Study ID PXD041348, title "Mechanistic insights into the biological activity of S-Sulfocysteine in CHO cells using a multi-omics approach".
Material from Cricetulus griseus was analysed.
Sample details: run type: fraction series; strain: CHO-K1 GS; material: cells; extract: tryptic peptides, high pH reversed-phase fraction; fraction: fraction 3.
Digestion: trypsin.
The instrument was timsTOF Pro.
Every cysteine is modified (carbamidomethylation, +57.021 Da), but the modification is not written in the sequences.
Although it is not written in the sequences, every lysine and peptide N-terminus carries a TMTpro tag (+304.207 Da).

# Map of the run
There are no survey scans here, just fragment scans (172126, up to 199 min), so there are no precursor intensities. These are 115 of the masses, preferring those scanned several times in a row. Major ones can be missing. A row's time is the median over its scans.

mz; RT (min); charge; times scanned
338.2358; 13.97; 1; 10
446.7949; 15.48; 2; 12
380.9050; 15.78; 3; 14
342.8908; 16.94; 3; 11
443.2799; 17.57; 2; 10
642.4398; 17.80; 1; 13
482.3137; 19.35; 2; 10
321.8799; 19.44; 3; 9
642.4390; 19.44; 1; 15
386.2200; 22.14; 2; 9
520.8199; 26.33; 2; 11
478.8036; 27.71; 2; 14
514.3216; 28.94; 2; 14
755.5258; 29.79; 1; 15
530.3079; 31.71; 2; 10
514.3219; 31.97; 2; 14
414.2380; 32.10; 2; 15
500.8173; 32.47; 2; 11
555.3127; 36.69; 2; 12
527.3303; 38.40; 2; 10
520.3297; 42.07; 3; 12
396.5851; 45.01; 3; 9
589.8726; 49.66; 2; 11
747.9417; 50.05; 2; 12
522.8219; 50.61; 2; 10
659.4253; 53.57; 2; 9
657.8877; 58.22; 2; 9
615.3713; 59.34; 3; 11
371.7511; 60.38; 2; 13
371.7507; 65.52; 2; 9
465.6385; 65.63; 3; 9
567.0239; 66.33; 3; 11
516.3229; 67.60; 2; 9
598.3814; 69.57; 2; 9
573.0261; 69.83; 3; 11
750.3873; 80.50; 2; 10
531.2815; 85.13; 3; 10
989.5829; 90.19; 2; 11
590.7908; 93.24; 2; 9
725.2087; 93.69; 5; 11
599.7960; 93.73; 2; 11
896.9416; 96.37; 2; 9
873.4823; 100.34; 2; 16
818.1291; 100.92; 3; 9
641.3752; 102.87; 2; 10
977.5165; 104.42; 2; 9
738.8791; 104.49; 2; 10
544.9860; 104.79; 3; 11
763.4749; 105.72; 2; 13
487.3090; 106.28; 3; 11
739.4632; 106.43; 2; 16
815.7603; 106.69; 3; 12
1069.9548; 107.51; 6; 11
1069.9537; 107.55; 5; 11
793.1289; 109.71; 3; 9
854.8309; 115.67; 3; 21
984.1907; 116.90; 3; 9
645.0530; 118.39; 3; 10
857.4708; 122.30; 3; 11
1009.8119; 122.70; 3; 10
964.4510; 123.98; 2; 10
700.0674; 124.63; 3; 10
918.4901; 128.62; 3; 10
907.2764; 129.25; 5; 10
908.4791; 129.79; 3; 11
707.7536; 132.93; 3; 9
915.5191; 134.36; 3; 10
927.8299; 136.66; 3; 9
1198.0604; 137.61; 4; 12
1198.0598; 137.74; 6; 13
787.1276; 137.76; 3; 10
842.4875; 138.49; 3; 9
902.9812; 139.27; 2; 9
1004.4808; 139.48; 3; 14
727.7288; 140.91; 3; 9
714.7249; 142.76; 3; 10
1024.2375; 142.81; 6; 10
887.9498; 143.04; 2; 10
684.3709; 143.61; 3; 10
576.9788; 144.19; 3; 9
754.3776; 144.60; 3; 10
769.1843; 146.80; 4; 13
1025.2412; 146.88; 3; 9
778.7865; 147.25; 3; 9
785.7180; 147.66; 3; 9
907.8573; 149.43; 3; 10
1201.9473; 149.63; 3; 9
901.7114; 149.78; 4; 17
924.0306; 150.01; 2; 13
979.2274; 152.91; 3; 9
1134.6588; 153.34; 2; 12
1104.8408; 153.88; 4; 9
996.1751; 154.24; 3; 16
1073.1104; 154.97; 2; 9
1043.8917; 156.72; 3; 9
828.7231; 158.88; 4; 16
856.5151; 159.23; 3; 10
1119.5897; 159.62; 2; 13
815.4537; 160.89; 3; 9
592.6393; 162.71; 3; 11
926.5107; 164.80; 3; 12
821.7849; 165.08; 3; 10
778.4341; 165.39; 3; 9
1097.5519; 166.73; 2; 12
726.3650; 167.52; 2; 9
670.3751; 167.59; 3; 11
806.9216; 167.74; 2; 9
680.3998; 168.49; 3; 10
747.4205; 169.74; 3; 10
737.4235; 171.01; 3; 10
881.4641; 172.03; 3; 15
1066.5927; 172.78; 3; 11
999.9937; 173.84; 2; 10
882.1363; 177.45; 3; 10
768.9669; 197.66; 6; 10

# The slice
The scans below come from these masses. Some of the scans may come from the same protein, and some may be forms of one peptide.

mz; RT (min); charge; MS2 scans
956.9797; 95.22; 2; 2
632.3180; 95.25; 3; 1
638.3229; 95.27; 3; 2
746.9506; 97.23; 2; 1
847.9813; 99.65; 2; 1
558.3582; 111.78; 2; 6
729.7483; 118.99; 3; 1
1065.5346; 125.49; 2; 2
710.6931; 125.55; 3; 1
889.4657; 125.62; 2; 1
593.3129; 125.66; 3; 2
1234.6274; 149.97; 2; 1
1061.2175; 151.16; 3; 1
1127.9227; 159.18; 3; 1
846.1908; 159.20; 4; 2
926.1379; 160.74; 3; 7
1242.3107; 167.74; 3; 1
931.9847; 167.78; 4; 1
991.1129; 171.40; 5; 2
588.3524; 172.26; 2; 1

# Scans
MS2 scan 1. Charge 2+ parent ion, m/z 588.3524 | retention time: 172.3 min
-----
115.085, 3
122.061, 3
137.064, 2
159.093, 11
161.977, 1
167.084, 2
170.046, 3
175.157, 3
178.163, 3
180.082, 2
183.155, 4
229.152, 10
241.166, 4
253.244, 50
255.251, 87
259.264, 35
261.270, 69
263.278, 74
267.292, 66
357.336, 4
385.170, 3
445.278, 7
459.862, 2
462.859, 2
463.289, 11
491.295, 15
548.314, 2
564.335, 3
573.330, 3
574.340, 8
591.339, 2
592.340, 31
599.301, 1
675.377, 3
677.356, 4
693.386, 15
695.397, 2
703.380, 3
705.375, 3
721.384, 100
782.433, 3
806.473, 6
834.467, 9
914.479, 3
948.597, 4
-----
Assigned peaks:
* 229.152 = y2 +PL
* 491.295 = b1 +W
* 592.340 = b2 +T
* 721.384 = b3 +E
* 834.467 = b4 +L
* 693.386 = a3
* 806.473 = a4
* 159.093 = immonium W
Candidates:
#1 WTELLPL (confidence 0.90)
Protein: Ribonuclease inhibitor (Rnh1, A0A061IDQ0)

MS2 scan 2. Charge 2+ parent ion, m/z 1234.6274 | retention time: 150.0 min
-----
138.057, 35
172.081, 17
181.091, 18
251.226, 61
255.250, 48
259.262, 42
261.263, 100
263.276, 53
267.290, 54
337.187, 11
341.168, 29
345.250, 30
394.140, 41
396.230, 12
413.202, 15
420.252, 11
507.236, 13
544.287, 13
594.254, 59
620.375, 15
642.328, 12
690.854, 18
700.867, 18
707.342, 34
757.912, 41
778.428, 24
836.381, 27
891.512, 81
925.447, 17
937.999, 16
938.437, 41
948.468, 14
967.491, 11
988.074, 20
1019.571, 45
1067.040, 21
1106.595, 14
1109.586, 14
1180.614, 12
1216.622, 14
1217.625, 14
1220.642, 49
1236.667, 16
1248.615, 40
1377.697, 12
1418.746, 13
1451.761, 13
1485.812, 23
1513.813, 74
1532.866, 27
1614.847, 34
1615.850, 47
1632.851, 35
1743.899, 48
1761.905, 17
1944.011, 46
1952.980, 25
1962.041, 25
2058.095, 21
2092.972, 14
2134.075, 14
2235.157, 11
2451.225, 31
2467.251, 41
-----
Assigned peaks:
* 394.140 = y3 +CTN
* 594.254 = y5 +SL
* 707.342 = y6 +L
* 836.381 = y7 +E
* 1248.615 = y11
* 778.428 = b5
* 891.512 = b6 +I
* 1019.571 = b7 +Q
* 1106.595 = b8 +S
* 1220.642 = b9 +N
* 1418.746 = b11 +PT
* 1761.905 = b14 +LTE
* 1962.041 = b16 +LS
* 2235.157 = b18 +LC
* 1513.813 = b12-H2O
* 1614.847 = b13-H2O
* 1615.850 = b13-NH3
* 1743.899 = b14-H2O
* 1944.011 = b16-H2O
* 2058.095 = b17-NH3
Candidates:
#1 DISSAIQSNPTLTELSLCTN (confidence 0.99)
Protein: Ribonuclease inhibitor (Rnh1, A0A061IDQ0)

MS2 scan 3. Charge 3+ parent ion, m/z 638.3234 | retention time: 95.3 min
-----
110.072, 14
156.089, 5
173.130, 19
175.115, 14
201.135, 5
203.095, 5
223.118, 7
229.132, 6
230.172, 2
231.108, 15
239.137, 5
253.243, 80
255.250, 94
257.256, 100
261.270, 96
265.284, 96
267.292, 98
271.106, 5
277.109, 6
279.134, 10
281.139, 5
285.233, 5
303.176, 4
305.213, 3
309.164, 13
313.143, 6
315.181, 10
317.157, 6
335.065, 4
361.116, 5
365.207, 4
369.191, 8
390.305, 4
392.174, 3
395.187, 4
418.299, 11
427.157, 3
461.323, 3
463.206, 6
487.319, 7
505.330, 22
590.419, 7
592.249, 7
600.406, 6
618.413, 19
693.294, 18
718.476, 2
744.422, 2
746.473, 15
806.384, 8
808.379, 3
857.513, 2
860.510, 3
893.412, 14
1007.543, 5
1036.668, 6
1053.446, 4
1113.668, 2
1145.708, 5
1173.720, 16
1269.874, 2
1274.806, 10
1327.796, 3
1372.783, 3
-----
Assigned peaks:
* 392.174 = y3 +GCR
* 463.206 = y4 +A
* 592.249 = y5 +E
* 693.294 = y6 +T
* 806.384 = y7 +L
* 893.412 = y8 +S
* 1053.446 = y9 +C
* 418.299 = b1 +L
* 505.330 = b2 +S
* 618.413 = b3 +L
* 746.473 = b4 +Q
* 860.510 = b5 +N
* 395.187 = y7-NH3++
* 487.319 = b2-H2O
* 600.406 = b3-H2O
* 390.305 = a1
* 590.419 = a3
* 718.476 = a4
* 305.213 = tag ion
Candidates:
#1 LSLQNCSLTEAGCR (confidence 0.99)
Protein: Ribonuclease inhibitor (Rnh1, A0A061IDQ0)

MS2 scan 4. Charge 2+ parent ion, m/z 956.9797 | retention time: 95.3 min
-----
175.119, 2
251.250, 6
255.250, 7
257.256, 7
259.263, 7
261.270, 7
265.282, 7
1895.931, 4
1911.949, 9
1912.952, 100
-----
Assigned peaks:
* 175.119 = y1 +R
* 1912.952 = precursor
Candidates:
#1 LSLQNCSLTEAGCR (confidence 0.60)
Protein: Ribonuclease inhibitor (Rnh1, A0A061IDQ0), if the peptide is right

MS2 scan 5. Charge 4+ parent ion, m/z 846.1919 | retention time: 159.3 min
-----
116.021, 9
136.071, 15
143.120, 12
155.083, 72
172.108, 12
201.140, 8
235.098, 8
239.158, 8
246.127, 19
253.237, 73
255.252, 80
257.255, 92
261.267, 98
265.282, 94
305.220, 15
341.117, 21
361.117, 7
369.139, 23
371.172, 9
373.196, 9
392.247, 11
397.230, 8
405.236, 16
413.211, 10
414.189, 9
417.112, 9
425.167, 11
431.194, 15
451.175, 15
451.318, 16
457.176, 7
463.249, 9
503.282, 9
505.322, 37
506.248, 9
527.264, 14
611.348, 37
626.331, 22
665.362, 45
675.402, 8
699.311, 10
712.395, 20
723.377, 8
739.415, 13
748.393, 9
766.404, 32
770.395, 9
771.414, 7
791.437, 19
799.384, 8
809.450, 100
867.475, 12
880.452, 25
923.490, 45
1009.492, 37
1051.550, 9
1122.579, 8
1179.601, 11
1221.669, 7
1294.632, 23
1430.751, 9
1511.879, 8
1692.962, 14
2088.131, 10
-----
Assigned peaks:
* 451.318 = y1 +K
* 611.348 = y2 +C
* 712.395 = y3 +T
* 809.450 = y4 +P
* 405.236 = y4++
* 923.490 = y5 +N
* 1051.550 = y6 +Q
* 1221.669 = y8 +GL
* 2088.131 = y16
* 392.247 = b1 +S
* 505.322 = b2 +L
* 665.362 = b3 +C
* 766.404 = b4 +T
* 880.452 = b5 +N
* 1009.492 = b6 +E
* 1122.579 = b7 +L
* 1179.601 = b8 +G
* 1294.632 = b9 +D
* 791.437 = y4-H2O
* 723.377 = y10-NH3++
* 748.393 = b4-H2O
* 413.211 = internal GLQN
* 527.264 = internal PGVCL
* 626.331 = internal PGVCLV
Candidates:
#1 SLCTNELGDPGVCLVLQGLQNPTCK (confidence 0.99)
Protein: Ribonuclease inhibitor (Rnh1, A0A061IDQ0)

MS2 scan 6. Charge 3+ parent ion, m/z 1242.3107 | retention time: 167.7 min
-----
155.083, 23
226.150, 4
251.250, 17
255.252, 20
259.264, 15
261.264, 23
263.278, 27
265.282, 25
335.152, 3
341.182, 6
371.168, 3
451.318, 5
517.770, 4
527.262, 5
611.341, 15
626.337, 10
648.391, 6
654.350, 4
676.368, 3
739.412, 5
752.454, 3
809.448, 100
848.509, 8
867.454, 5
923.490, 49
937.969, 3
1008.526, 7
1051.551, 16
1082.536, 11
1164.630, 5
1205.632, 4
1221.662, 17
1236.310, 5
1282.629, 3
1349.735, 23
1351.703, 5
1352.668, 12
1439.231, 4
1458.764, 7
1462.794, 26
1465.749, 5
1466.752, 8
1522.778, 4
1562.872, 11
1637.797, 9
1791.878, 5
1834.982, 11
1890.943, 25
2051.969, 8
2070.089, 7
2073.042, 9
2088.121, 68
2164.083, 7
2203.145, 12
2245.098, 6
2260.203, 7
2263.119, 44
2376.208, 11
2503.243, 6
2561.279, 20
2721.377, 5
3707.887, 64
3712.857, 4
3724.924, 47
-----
Against scan 5, this peptide measures about 343.17 Da heavier. The peaks in common include that scan's y1, y2, y4, y5, y6, y8 and y16. Shifted by that mass: that scan's b2 to 848.509 (b5 here), b3 to 1008.526 (b6 here), b6 to 1352.668 (b9 here), b7 to 1465.749 (b10 here), b8 to 1522.778 (b11 here).
Assigned peaks:
* 451.318 = y1 +K
* 611.341 = y2 +C
* 809.448 = y4 +PT
* 923.490 = y5 +N
* 1051.551 = y6 +Q
* 1164.630 = y7 +L
* 1221.662 = y8 +G
* 1349.735 = y9 +Q
* 1462.794 = y10 +L
* 1834.982 = y13 +CLV
* 2088.121 = y16 +PGV
* 2203.145 = y17 +D
* 2260.203 = y18 +G
* 1439.231 = y23++
* 648.391 = b3 +TEL
* 848.509 = b5 +SL
* 1008.526 = b6 +C
* 1352.668 = b9 +TNE
* 1465.749 = b10 +L
* 1522.778 = b11 +G
* 1637.797 = b12 +D
* 1791.878 = b14 +PG
* 1890.943 = b15 +V
* 2164.083 = b17 +CL
* 2263.119 = b18 +V
* 2376.208 = b19 +L
* 2561.279 = b21 +QG
* 517.770 = y6-NH3++
* 2070.089 = y16-H2O
* 1205.632 = b8-H2O
* 2245.098 = b18-H2O
* 1236.310 = precursor-H2O+++
* 3724.924 = precursor
* 155.083 = internal PG
* 527.262 = internal PGVCL
* 1466.752 = b10 isotope
Candidates:
#1 TELSLCTNELGDPGVCLVLQGLQNPTCK (confidence 0.99)
Protein: Ribonuclease inhibitor (Rnh1, A0A061IDQ0)

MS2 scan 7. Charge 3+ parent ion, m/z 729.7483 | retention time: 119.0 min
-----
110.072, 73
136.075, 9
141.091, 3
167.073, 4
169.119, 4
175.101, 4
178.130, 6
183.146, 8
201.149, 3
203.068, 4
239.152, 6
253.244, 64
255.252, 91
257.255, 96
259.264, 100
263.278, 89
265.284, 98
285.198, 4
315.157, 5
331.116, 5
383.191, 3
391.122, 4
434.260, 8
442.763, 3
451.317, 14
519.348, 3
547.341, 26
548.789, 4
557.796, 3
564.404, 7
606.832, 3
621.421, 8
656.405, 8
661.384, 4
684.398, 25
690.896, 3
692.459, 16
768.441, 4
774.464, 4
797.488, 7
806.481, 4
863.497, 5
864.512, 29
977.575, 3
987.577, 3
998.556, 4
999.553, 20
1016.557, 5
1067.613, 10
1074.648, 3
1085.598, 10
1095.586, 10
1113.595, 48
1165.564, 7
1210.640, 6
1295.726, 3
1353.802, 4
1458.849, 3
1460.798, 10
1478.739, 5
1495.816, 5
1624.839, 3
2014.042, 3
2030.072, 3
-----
Assigned peaks:
* 451.317 = y1 +K
* 564.404 = y2 +L
* 621.421 = y3 +G
* 692.459 = y4 +A
* 864.512 = y6 +GD
* 1074.648 = y8 +PL
* 434.260 = b1 +E
* 547.341 = b2 +L
* 684.398 = b3 +H
* 797.488 = b4 +L
* 442.763 = b5++ +S
* 999.553 = b6 +D
* 1113.595 = b7 +N
* 1210.640 = b8 +P
* 1095.586 = b7-H2O
* 548.789 = b7-NH3++
* 1478.739 = b11-NH3
* 519.348 = a2
* 656.405 = a3
* 1085.598 = a7
* 383.191 = internal PLGD
* 110.072 = immonium H
Candidates:
#1 ELHLSDNPLGDAGLK (confidence 0.99)
Protein: Ribonuclease inhibitor (Rnh1, A0A061IDQ0)

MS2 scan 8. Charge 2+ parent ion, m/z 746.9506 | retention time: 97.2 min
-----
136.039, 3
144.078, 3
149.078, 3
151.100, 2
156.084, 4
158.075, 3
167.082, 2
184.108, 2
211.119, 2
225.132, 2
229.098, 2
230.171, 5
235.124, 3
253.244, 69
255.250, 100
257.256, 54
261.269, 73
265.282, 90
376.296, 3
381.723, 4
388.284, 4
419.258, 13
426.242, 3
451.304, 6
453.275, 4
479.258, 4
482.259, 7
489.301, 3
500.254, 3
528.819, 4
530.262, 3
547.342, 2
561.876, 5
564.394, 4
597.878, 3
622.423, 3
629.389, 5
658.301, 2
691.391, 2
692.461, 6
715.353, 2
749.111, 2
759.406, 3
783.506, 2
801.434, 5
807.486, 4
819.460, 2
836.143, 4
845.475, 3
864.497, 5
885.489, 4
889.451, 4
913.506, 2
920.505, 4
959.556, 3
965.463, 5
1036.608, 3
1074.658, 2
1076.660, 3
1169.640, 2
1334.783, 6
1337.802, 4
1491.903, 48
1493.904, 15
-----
Compared with scan 7, the neutral mass is about 694.34 Da lighter. Shared peaks include scan 7's y2, y4, y6 and y8. Moved by the same mass: scan 7's b7 to 419.258 (b1 here).
Assigned peaks:
* 564.394 = y2 +LK
* 692.461 = y4 +AG
* 807.486 = y5 +D
* 864.497 = y6 +G
* 489.301 = y7++ +L
* 1074.658 = y8 +P
* 419.258 = b1 +N
* 629.389 = b3 +PL
* 801.434 = b5 +GD
* 528.819 = y8-H2O++
Candidates:
#1 NPLGDAGLK (confidence 0.80)
Protein: Ribonuclease inhibitor (Rnh1, A0A061IDQ0), if the peptide is right

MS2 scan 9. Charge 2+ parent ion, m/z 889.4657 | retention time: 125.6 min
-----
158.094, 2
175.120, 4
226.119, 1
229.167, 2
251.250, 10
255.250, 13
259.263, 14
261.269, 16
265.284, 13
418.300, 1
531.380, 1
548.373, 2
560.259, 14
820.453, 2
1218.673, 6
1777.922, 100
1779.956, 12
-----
Assigned peaks:
* 175.120 = y1 +R
* 560.259 = y4 +PQC
* 418.300 = b1 +L
* 531.380 = b2 +L
* 820.453 = b4 +CE
* 1218.673 = b8
* 158.094 = y1-NH3
* 1777.922 = precursor
Candidates:
#1 LLCEGLLDPQCR (confidence 0.90)
Protein: Ribonuclease inhibitor (Rnh1, A0A061IDQ0)

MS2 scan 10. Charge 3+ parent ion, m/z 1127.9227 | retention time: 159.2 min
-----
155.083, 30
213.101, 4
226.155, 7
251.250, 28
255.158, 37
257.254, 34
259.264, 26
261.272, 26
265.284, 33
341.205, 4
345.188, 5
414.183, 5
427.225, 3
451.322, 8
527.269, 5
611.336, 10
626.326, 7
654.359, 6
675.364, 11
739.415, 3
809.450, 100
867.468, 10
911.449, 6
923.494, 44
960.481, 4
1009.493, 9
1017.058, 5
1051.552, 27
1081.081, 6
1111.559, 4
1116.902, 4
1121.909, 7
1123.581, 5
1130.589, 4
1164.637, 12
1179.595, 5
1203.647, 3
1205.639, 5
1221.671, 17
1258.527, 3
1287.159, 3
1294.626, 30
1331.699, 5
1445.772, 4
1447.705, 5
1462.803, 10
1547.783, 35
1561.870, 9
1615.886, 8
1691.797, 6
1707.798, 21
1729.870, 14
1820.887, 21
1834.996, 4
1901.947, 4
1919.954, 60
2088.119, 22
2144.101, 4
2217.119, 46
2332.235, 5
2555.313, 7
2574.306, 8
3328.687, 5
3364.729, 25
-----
Same neutral mass as scan 5, in a different charge state and at about the same time. Recurring here: scan 5's b8, b9, y1, y4, y5, y6, y8 and y16.
Assigned peaks:
* 451.322 = y1 +K
* 809.450 = y4 +PTC
* 923.494 = y5 +N
* 1051.552 = y6 +Q
* 1164.637 = y7 +L
* 1221.671 = y8 +G
* 611.336 = y8++
* 675.364 = y9++ +Q
* 1462.803 = y10 +L
* 1561.870 = y11 +V
* 1834.996 = y13 +CL
* 2088.119 = y16 +PGV
* 1130.589 = y18++ +GD
* 1009.493 = b6
* 1179.595 = b8 +LG
* 1294.626 = b9 +D
* 1547.783 = b12 +PGV
* 1707.798 = b13 +C
* 1820.887 = b14 +L
* 1919.954 = b15 +V
* 1203.647 = y8-H2O
* 1331.699 = y9-H2O
* 1445.772 = y10-NH3
* 1901.947 = b15-H2O
* 2555.313 = b21-H2O
* 1121.909 = precursor-H2O+++
* 155.083 = internal PG
* 414.183 = internal PGVC
* 527.269 = internal PGVCL
Candidates:
#1 SLCTNELGDPGVCLVLQGLQNPTCK (confidence 0.99)
Protein: Ribonuclease inhibitor (Rnh1, A0A061IDQ0)

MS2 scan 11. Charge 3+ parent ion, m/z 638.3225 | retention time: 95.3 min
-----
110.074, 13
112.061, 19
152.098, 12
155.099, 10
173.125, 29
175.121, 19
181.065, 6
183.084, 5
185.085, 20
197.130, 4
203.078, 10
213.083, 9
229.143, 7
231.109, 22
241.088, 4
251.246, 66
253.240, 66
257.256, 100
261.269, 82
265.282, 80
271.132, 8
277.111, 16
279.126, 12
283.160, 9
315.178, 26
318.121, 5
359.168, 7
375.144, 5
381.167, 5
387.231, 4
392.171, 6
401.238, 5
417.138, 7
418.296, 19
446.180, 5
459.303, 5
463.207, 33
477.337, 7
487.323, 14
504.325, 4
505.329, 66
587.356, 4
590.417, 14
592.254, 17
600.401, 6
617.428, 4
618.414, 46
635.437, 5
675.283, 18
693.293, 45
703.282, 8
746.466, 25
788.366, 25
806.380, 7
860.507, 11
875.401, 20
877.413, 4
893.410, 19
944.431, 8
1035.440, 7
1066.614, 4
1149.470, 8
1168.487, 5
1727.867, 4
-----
The same precursor as scan 3 and at about the same time. The peaks in common include that scan's b4, b5, y3, y4, y5, y6, y7 and y8.
Assigned peaks:
* 175.121 = y1 +R
* 392.171 = y3 +GC
* 463.207 = y4 +A
* 592.254 = y5 +E
* 693.293 = y6 +T
* 806.380 = y7 +L
* 893.410 = y8 +S
* 418.296 = b1 +L
* 505.329 = b2 +S
* 618.414 = b3 +L
* 746.466 = b4 +Q
* 860.507 = b5 +N
* 318.121 = y2-NH3
* 375.144 = y3-NH3
* 446.180 = y4-NH3
* 675.283 = y6-H2O
* 788.366 = y7-H2O
* 875.401 = y8-H2O
* 1035.440 = y9-H2O
* 1149.470 = y10-H2O
* 487.323 = b2-H2O
* 600.401 = b3-H2O
* 477.337 = a2
* 590.417 = a3
Candidates:
#1 LSLQNCSLTEAGCR (confidence 0.99)
Protein: Ribonuclease inhibitor (Rnh1, A0A061IDQ0)

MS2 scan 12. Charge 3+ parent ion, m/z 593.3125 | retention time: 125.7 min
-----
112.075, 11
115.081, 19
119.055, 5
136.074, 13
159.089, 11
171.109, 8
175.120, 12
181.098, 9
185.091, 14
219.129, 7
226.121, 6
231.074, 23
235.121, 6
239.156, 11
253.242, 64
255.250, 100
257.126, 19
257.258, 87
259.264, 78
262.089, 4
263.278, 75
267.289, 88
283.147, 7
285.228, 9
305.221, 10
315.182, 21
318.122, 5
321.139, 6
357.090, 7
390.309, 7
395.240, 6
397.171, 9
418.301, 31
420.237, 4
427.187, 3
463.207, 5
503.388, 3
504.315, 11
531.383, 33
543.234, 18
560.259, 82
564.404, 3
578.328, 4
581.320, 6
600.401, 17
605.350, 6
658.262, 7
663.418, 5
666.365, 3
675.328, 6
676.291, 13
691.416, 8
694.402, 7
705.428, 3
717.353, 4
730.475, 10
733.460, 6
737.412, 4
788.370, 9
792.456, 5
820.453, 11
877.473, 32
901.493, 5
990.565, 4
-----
Same neutral mass as scan 9, at another charge and at about the same time. Shared peaks include that scan's b1, b2, b4, y1 and y4.
Assigned peaks:
* 175.120 = y1 +R
* 463.207 = y3 +QC
* 560.259 = y4 +P
* 788.370 = y6 +LD
* 418.301 = b1 +L
* 531.383 = b2 +L
* 691.416 = b3 +C
* 820.453 = b4 +E
* 877.473 = b5 +G
* 990.565 = b6 +L
* 318.122 = y2-NH3
* 543.234 = y4-NH3
* 658.262 = y5-NH3
* 390.309 = a1
* 503.388 = a2
* 663.418 = a3
* 792.456 = a4
Candidates:
#1 LLCEGLLDPQCR (confidence 0.99)
Protein: Ribonuclease inhibitor (Rnh1, A0A061IDQ0)

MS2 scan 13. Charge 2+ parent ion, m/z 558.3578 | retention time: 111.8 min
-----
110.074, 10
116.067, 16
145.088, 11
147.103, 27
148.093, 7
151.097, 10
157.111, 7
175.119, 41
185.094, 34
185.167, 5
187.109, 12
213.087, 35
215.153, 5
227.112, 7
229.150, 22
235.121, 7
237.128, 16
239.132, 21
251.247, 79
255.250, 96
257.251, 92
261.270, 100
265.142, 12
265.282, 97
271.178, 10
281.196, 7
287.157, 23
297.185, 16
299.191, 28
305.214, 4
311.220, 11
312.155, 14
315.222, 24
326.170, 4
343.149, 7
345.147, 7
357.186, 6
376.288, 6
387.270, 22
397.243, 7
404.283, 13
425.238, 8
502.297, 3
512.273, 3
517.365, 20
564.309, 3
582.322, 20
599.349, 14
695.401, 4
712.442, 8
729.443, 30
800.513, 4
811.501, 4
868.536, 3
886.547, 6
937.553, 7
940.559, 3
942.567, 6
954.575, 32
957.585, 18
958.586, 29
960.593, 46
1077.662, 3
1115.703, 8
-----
Assigned peaks:
* 175.119 = y1 +R
* 387.270 = y3 +VL
* 502.297 = y4 +D
* 599.349 = y5 +P
* 404.283 = b1 +V
* 517.365 = b2 +L
* 729.443 = b4 +PD
* 271.178 = y2-NH3
* 582.322 = y5-NH3
* 695.401 = y6-NH3
* 376.288 = a1
* 1115.703 = precursor
* 305.214 = tag ion
Candidates:
#1 VLPDVLR (confidence 0.75)
Protein: Ribonuclease inhibitor (Rnh1, A0A061IDQ0), if the peptide is right

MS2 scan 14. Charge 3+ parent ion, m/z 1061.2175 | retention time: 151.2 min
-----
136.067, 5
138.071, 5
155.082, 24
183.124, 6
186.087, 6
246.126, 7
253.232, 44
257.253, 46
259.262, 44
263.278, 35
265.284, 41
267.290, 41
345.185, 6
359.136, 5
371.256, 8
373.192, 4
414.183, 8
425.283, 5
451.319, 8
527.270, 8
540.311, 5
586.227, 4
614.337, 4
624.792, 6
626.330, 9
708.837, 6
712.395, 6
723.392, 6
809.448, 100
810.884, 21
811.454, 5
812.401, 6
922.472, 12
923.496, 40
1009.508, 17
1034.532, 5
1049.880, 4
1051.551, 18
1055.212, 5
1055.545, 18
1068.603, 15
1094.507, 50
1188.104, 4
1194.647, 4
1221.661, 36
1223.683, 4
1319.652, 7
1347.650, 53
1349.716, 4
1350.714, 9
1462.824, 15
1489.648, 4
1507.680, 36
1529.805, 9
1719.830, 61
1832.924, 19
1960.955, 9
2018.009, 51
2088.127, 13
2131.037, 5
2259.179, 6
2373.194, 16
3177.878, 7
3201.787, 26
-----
Relative to scan 5, this peptide measures about 200.11 Da lighter. The peaks in common include that scan's y1, y3, y4, y5, y6, y8 and y16. Shifted by that mass: that scan's b7 to 922.472 (b5 here), b9 to 1094.507 (b7 here).
Assigned peaks:
* 451.319 = y1 +K
* 712.395 = y3 +TC
* 809.448 = y4 +P
* 923.496 = y5 +N
* 1051.551 = y6 +Q
* 1221.661 = y8 +GL
* 1349.716 = y9 +Q
* 1462.824 = y10 +L
* 2088.127 = y16
* 922.472 = b5
* 1094.507 = b7 +GD
* 1347.650 = b10 +PGV
* 1507.680 = b11 +C
* 1719.830 = b13 +LV
* 1832.924 = b14 +L
* 1960.955 = b15 +Q
* 2018.009 = b16 +G
* 2259.179 = b18 +LQ
* 2373.194 = b19 +N
* 1034.532 = y6-NH3
* 723.392 = y10-NH3++
* 1489.648 = b11-H2O
* 1319.652 = a10
* 1055.212 = precursor-H2O+++
* 1055.545 = precursor-NH3+++
* 155.082 = internal PG
* 186.087 = internal QG
* 359.136 = internal PTC
* 373.192 = internal VCL
* 414.183 = internal PGVC
* 626.330 = internal PGVCLV
Candidates:
#1 CTNELGDPGVCLVLQGLQNPTCK (confidence 0.99)
Protein: Ribonuclease inhibitor (Rnh1, A0A061IDQ0)

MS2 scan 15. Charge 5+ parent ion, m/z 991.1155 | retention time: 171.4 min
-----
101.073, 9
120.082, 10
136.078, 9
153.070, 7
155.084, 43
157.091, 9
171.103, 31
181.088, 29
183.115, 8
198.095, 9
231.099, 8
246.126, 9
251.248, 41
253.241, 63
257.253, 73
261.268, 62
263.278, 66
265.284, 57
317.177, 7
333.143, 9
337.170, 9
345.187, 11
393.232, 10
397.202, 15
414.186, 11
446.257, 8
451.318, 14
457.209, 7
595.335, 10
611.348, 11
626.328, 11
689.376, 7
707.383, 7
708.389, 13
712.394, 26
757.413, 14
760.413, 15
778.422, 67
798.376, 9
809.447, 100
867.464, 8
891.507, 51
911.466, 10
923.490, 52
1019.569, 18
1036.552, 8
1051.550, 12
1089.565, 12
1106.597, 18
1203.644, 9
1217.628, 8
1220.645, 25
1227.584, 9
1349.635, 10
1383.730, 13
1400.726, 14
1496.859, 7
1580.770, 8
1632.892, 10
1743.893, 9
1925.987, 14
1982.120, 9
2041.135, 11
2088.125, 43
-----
Relative to scan 6, the neutral mass is about 1226.63 Da heavier. Shared peaks include scan 6's y1, y2, y4, y5, y6 and y16.
Assigned peaks:
* 451.318 = y1 +K
* 611.348 = y2 +C
* 712.394 = y3 +T
* 809.447 = y4 +P
* 923.490 = y5 +N
* 1051.550 = y6 +Q
* 2088.125 = y16
* 707.383 = b4
* 778.422 = b5 +A
* 891.507 = b6 +I
* 1019.569 = b7 +Q
* 1106.597 = b8 +S
* 1220.645 = b9 +N
* 1203.644 = y8-H2O
* 689.376 = b4-H2O
* 760.413 = b5-H2O
* 1089.565 = b8-NH3
* 1400.726 = b11-H2O
* 1743.893 = b14-H2O
* 626.328 = internal PGVCLV
Candidates:
#1 DISSAIQSNPTLTELSLCTNELGDPGVCLVLQGLQNPTCK (confidence 0.90)
Protein: Ribonuclease inhibitor (Rnh1, A0A061IDQ0)

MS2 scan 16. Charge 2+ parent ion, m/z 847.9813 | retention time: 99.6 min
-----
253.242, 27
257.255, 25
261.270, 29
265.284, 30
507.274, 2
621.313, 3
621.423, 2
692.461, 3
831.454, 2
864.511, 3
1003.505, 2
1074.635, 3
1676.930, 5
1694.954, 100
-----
Compared with scan 7, the neutral mass is about 492.28 Da lighter. Shared peaks include scan 7's y3, y4, y6 and y8. Moved by the same mass: scan 7's b6 to 507.274 (b2 here), b7 to 621.313 (b3 here).
Assigned peaks:
* 621.423 = y3 +GLK
* 692.461 = y4 +A
* 864.511 = y6 +GD
* 1074.635 = y8 +PL
* 507.274 = b2 +SD
* 621.313 = b3 +N
* 831.454 = b5 +PL
* 1003.505 = b7 +GD
* 1694.954 = precursor
Candidates:
#1 SDNPLGDAGLK (confidence 0.90)
Protein: Ribonuclease inhibitor (Rnh1, A0A061IDQ0)

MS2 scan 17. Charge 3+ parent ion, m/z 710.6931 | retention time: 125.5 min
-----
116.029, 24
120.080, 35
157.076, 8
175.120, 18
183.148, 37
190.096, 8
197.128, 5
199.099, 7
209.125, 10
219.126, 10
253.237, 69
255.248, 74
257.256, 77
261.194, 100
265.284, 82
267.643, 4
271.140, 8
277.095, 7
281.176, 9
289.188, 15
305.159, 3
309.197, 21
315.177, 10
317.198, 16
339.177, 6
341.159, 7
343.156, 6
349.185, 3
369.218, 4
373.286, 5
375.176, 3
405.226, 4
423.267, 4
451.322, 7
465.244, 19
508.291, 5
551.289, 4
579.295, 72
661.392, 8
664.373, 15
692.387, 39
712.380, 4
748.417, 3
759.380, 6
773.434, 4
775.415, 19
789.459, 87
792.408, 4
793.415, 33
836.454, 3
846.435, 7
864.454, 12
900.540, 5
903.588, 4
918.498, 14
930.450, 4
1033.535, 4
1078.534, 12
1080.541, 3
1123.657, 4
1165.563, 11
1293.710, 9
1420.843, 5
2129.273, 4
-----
Assigned peaks:
* 175.120 = y1 +R
* 508.291 = y4 +SVF
* 789.459 = y7 +PLA
* 918.498 = y8 +E
* 1078.534 = y9 +C
* 1165.563 = y10 +S
* 465.244 = b1 +C
* 579.295 = b2 +N
* 793.415 = b4 +LT
* 864.454 = b5 +A
* 305.159 = y2-NH3
* 775.415 = b4-H2O
* 846.435 = b5-H2O
* 551.289 = a2
* 664.373 = a3
* 836.454 = a5
* 120.080 = immonium F
Candidates:
#1 CNLTATSCEPLASVFR (confidence 0.99)
Protein: Ribonuclease inhibitor (Rnh1, A0A061IDQ0)

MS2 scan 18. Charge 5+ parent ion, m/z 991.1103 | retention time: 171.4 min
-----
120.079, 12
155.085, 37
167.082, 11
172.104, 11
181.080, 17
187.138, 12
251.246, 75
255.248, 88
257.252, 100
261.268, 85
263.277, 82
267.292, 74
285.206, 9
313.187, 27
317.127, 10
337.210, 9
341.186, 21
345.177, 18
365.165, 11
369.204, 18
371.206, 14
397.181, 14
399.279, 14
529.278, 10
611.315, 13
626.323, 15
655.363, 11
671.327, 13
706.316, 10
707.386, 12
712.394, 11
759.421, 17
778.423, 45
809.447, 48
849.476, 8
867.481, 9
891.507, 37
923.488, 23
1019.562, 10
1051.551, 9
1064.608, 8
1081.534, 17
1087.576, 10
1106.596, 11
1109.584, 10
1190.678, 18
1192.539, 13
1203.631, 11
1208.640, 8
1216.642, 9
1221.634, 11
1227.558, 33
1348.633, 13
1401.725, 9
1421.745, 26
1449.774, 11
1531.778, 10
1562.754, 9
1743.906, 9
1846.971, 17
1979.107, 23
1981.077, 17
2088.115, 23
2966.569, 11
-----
The same precursor as scan 15 and at about the same time. The peaks in common include scan 15's b6, b7, b8, y3, y4, y5, y6 and y16.
Assigned peaks:
* 712.394 = y3 +TCK
* 809.447 = y4 +P
* 923.488 = y5 +N
* 1051.551 = y6 +Q
* 2088.115 = y16
* 707.386 = b4
* 778.423 = b5 +A
* 891.507 = b6 +I
* 1019.562 = b7 +Q
* 1106.596 = b8 +S
* 1743.906 = b14-H2O
Candidates:
#1 DISSAIQSNPTLTELSLCTNELGDPGVCLVLQGLQNPTCK (confidence 0.90)
Protein: Ribonuclease inhibitor (Rnh1, A0A061IDQ0)

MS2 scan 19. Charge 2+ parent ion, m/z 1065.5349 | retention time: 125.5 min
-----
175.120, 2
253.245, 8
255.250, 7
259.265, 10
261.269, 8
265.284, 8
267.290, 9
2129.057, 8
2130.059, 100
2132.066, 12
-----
Assigned peaks:
* 175.120 = y1 +R
* 2130.059 = precursor
Candidates:
#1 CNLTATSCEPLASVFR (confidence 0.60)
Protein: Ribonuclease inhibitor (Rnh1, A0A061IDQ0), if the peptide is right

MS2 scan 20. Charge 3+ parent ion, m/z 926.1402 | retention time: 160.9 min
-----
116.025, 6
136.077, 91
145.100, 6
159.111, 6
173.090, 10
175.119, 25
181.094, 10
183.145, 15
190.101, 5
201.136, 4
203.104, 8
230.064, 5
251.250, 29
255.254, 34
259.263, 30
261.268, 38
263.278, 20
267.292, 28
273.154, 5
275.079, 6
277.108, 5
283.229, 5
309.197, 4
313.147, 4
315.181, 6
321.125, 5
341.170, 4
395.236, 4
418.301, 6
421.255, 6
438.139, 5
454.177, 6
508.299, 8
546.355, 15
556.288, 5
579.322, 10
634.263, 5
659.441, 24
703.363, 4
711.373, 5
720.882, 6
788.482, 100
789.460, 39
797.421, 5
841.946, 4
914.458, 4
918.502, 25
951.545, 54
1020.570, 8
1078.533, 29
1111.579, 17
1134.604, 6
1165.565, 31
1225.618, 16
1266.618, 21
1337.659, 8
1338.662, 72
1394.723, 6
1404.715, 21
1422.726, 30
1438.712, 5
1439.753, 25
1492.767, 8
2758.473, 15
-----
Compared with scan 17, this peptide measures about 646.34 Da heavier. Recurring here: scan 17's y1, y7, y8, y9 and y10. Moved by the same mass: that scan's b1 to 1111.579 (b6 here), b2 to 1225.618 (b7 here), b4 to 1439.753 (b9 here).
Assigned peaks:
* 175.119 = y1 +R
* 421.255 = y3 +VF
* 579.322 = y5 +AS
* 789.460 = y7 +PL
* 395.236 = y7++
* 918.502 = y8 +E
* 1078.533 = y9 +C
* 1165.565 = y10 +S
* 1266.618 = y11 +T
* 1337.659 = y12 +A
* 1438.712 = y13 +T
* 418.301 = b1 +L
* 546.355 = b2 +Q
* 659.441 = b3 +L
* 788.482 = b4 +E
* 951.545 = b5 +Y
* 1111.579 = b6 +C
* 1225.618 = b7 +N
* 1439.753 = b9 +LT
* 1422.726 = b9-NH3
* 1492.767 = b10-H2O
* 173.090 = internal TA
* 275.079 = internal CN
* 136.077 = immonium Y
Candidates:
#1 LQLEYCNLTATSCEPLASVFR (confidence 0.99)
Protein: Ribonuclease inhibitor (Rnh1, A0A061IDQ0)

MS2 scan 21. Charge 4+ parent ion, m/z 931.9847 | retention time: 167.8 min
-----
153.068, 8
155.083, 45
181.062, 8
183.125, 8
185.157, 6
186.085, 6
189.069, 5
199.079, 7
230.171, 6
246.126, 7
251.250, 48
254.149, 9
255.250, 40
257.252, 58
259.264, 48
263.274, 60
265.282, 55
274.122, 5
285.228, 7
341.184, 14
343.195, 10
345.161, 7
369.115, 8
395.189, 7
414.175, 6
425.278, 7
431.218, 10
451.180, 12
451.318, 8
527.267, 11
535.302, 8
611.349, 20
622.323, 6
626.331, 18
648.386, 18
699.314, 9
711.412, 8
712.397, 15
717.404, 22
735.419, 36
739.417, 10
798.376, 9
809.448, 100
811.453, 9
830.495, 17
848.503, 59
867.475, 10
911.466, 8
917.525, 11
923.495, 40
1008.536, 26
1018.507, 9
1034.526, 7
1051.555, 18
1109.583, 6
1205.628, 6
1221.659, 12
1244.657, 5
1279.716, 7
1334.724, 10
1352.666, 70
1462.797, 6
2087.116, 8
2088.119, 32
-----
Same neutral mass as scan 6, at another charge and at about the same time. Recurring here: that scan's y1, y2, y4, y5, y6, y8, y10 and y16.
Assigned peaks:
* 451.318 = y1 +K
* 611.349 = y2 +C
* 712.397 = y3 +T
* 809.448 = y4 +P
* 923.495 = y5 +N
* 1051.555 = y6 +Q
* 1221.659 = y8 +GL
* 1462.797 = y10 +LQ
* 2088.119 = y16
* 535.302 = b2 +TE
* 648.386 = b3 +L
* 735.419 = b4 +S
* 848.503 = b5 +L
* 1008.536 = b6 +C
* 1109.583 = b7 +T
* 1352.666 = b9 +NE
* 1034.526 = y6-NH3
* 717.404 = b4-H2O
* 830.495 = b5-H2O
* 155.083 = internal PG
* 186.085 = internal QG
* 246.126 = internal LC-CO
* 254.149 = internal PGV
* 274.122 = internal LC
* 527.267 = internal PGVCL
* 626.331 = internal PGVCLV
Candidates:
#1 TELSLCTNELGDPGVCLVLQGLQNPTCK (confidence 0.99)
Protein: Ribonuclease inhibitor (Rnh1, A0A061IDQ0)

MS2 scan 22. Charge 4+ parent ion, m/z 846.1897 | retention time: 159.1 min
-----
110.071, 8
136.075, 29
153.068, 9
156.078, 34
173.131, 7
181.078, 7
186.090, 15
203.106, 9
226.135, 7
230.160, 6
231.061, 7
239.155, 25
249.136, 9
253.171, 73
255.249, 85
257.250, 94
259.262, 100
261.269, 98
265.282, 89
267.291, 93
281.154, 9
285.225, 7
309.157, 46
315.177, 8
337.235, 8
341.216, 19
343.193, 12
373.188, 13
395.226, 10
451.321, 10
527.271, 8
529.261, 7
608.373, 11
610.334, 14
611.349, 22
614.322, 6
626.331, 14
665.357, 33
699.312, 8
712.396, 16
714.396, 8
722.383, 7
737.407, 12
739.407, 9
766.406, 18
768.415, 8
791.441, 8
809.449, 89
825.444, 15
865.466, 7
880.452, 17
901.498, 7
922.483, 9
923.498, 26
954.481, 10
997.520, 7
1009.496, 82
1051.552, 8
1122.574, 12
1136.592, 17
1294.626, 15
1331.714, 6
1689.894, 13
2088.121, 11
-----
Same precursor as scan 5 and at about the same time. The peaks in common include that scan's b9, y1, y2, y3, y4, y5, y6 and y16.
Assigned peaks:
* 451.321 = y1 +K
* 611.349 = y2 +C
* 712.396 = y3 +T
* 809.449 = y4 +P
* 923.498 = y5 +N
* 1051.552 = y6 +Q
* 2088.121 = y16
* 665.357 = b3 +SLC
* 766.406 = b4 +T
* 880.452 = b5 +N
* 1009.496 = b6 +E
* 1122.574 = b7 +L
* 1294.626 = b9 +GD
* 791.441 = y4-H2O
* 1331.714 = y9-H2O
* 341.216 = internal VLQ
* 373.188 = internal VCL
* 626.331 = internal PGVCLV
Candidates:
#1 SLCTNELGDPGVCLVLQGLQNPTCK (confidence 0.99)
Protein: Ribonuclease inhibitor (Rnh1, A0A061IDQ0)

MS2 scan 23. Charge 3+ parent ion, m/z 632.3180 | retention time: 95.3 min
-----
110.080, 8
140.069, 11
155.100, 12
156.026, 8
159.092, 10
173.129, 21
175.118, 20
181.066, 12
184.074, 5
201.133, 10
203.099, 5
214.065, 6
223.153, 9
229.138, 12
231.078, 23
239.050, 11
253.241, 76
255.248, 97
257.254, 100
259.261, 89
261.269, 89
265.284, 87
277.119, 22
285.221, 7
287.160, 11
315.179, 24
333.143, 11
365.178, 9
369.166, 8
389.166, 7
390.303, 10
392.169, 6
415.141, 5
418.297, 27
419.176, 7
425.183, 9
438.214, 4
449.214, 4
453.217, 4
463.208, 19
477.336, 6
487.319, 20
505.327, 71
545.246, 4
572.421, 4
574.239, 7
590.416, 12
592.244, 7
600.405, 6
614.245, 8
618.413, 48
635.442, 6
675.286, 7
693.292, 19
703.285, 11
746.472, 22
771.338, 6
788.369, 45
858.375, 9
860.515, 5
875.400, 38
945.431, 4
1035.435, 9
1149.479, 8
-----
Against scan 11, this peptide measures about 18.01 Da lighter. The peaks in common include scan 11's b2, b3, b4, b5, y1, y3, y4 and y5. Moved by the same mass: that scan's y6 to 675.286, y7 to 788.369, y8 to 875.400.
Assigned peaks:
* 175.118 = y1 +R
* 392.169 = y3 +GC
* 463.208 = y4 +A
* 592.244 = y5 +E
* 675.286 = y6 +T(-h2o)
* 788.369 = y7 +L
* 875.400 = y8 +S
* 1035.435 = y9 +C
* 1149.479 = y10 +N
* 418.297 = b1 +L
* 505.327 = b2 +S
* 618.413 = b3 +L
* 746.472 = b4 +Q
* 860.515 = b5 +N
* 574.239 = y5-H2O
* 771.338 = y7-NH3
* 858.375 = y8-NH3
* 487.319 = b2-H2O
* 600.405 = b3-H2O
* 390.303 = a1
* 477.336 = a2
* 590.416 = a3
Candidates:
#1 LSLQNCSLT(-h2o)EAGCR (confidence 0.60)
#2 LSLQNCS(-h2o)LTEAGCR (confidence 0.10)
#3 LSLQNCSLTE(-h2o)AGCR (confidence 0.05)
Protein: Ribonuclease inhibitor (Rnh1, A0A061IDQ0), if the peptide is right

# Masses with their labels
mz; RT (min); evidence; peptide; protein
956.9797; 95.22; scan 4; LSLQNCSLTEAGCR (uncertain); Rnh1, if the peptide is right
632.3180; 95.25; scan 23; LSLQNCSLT(-h2o)EAGCR (uncertain); Rnh1, if the peptide is right
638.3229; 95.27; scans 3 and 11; LSLQNCSLTEAGCR; Rnh1
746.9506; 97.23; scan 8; NPLGDAGLK (uncertain); Rnh1, if the peptide is right
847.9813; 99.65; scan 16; SDNPLGDAGLK; Rnh1
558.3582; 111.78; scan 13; VLPDVLR (uncertain); Rnh1, if the peptide is right
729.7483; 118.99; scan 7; ELHLSDNPLGDAGLK; Rnh1
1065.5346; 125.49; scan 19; CNLTATSCEPLASVFR (uncertain); Rnh1, if the peptide is right
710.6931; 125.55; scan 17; CNLTATSCEPLASVFR; Rnh1
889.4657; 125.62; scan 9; LLCEGLLDPQCR; Rnh1
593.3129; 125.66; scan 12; LLCEGLLDPQCR; Rnh1
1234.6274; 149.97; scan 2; DISSAIQSNPTLTELSLCTN; Rnh1
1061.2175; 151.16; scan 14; CTNELGDPGVCLVLQGLQNPTCK; Rnh1
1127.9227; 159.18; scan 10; SLCTNELGDPGVCLVLQGLQNPTCK; Rnh1
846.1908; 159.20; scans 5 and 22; SLCTNELGDPGVCLVLQGLQNPTCK; Rnh1
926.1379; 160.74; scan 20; LQLEYCNLTATSCEPLASVFR; Rnh1
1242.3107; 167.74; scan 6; TELSLCTNELGDPGVCLVLQGLQNPTCK; Rnh1
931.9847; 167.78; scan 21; TELSLCTNELGDPGVCLVLQGLQNPTCK; Rnh1
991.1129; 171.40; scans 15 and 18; DISSAIQSNPTLTELSLCTNELGDPGVCLVLQGLQNPTCK; Rnh1
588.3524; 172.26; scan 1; WTELLPL; Rnh1

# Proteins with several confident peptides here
- Scans 1, 2, 3, 5, 6, 7, 9, 10, 11, 12, 14, 15, 16, 17, 18, 20, 21 and 22: 12 peptides of Ribonuclease inhibitor (Rnh1, A0A061IDQ0). These scans cover residues 53-59, 80-119, 123-136, 150-176 and 180-200 of its 494 residues. Scans 4, 8, 13, 19 and 23 may belong here too.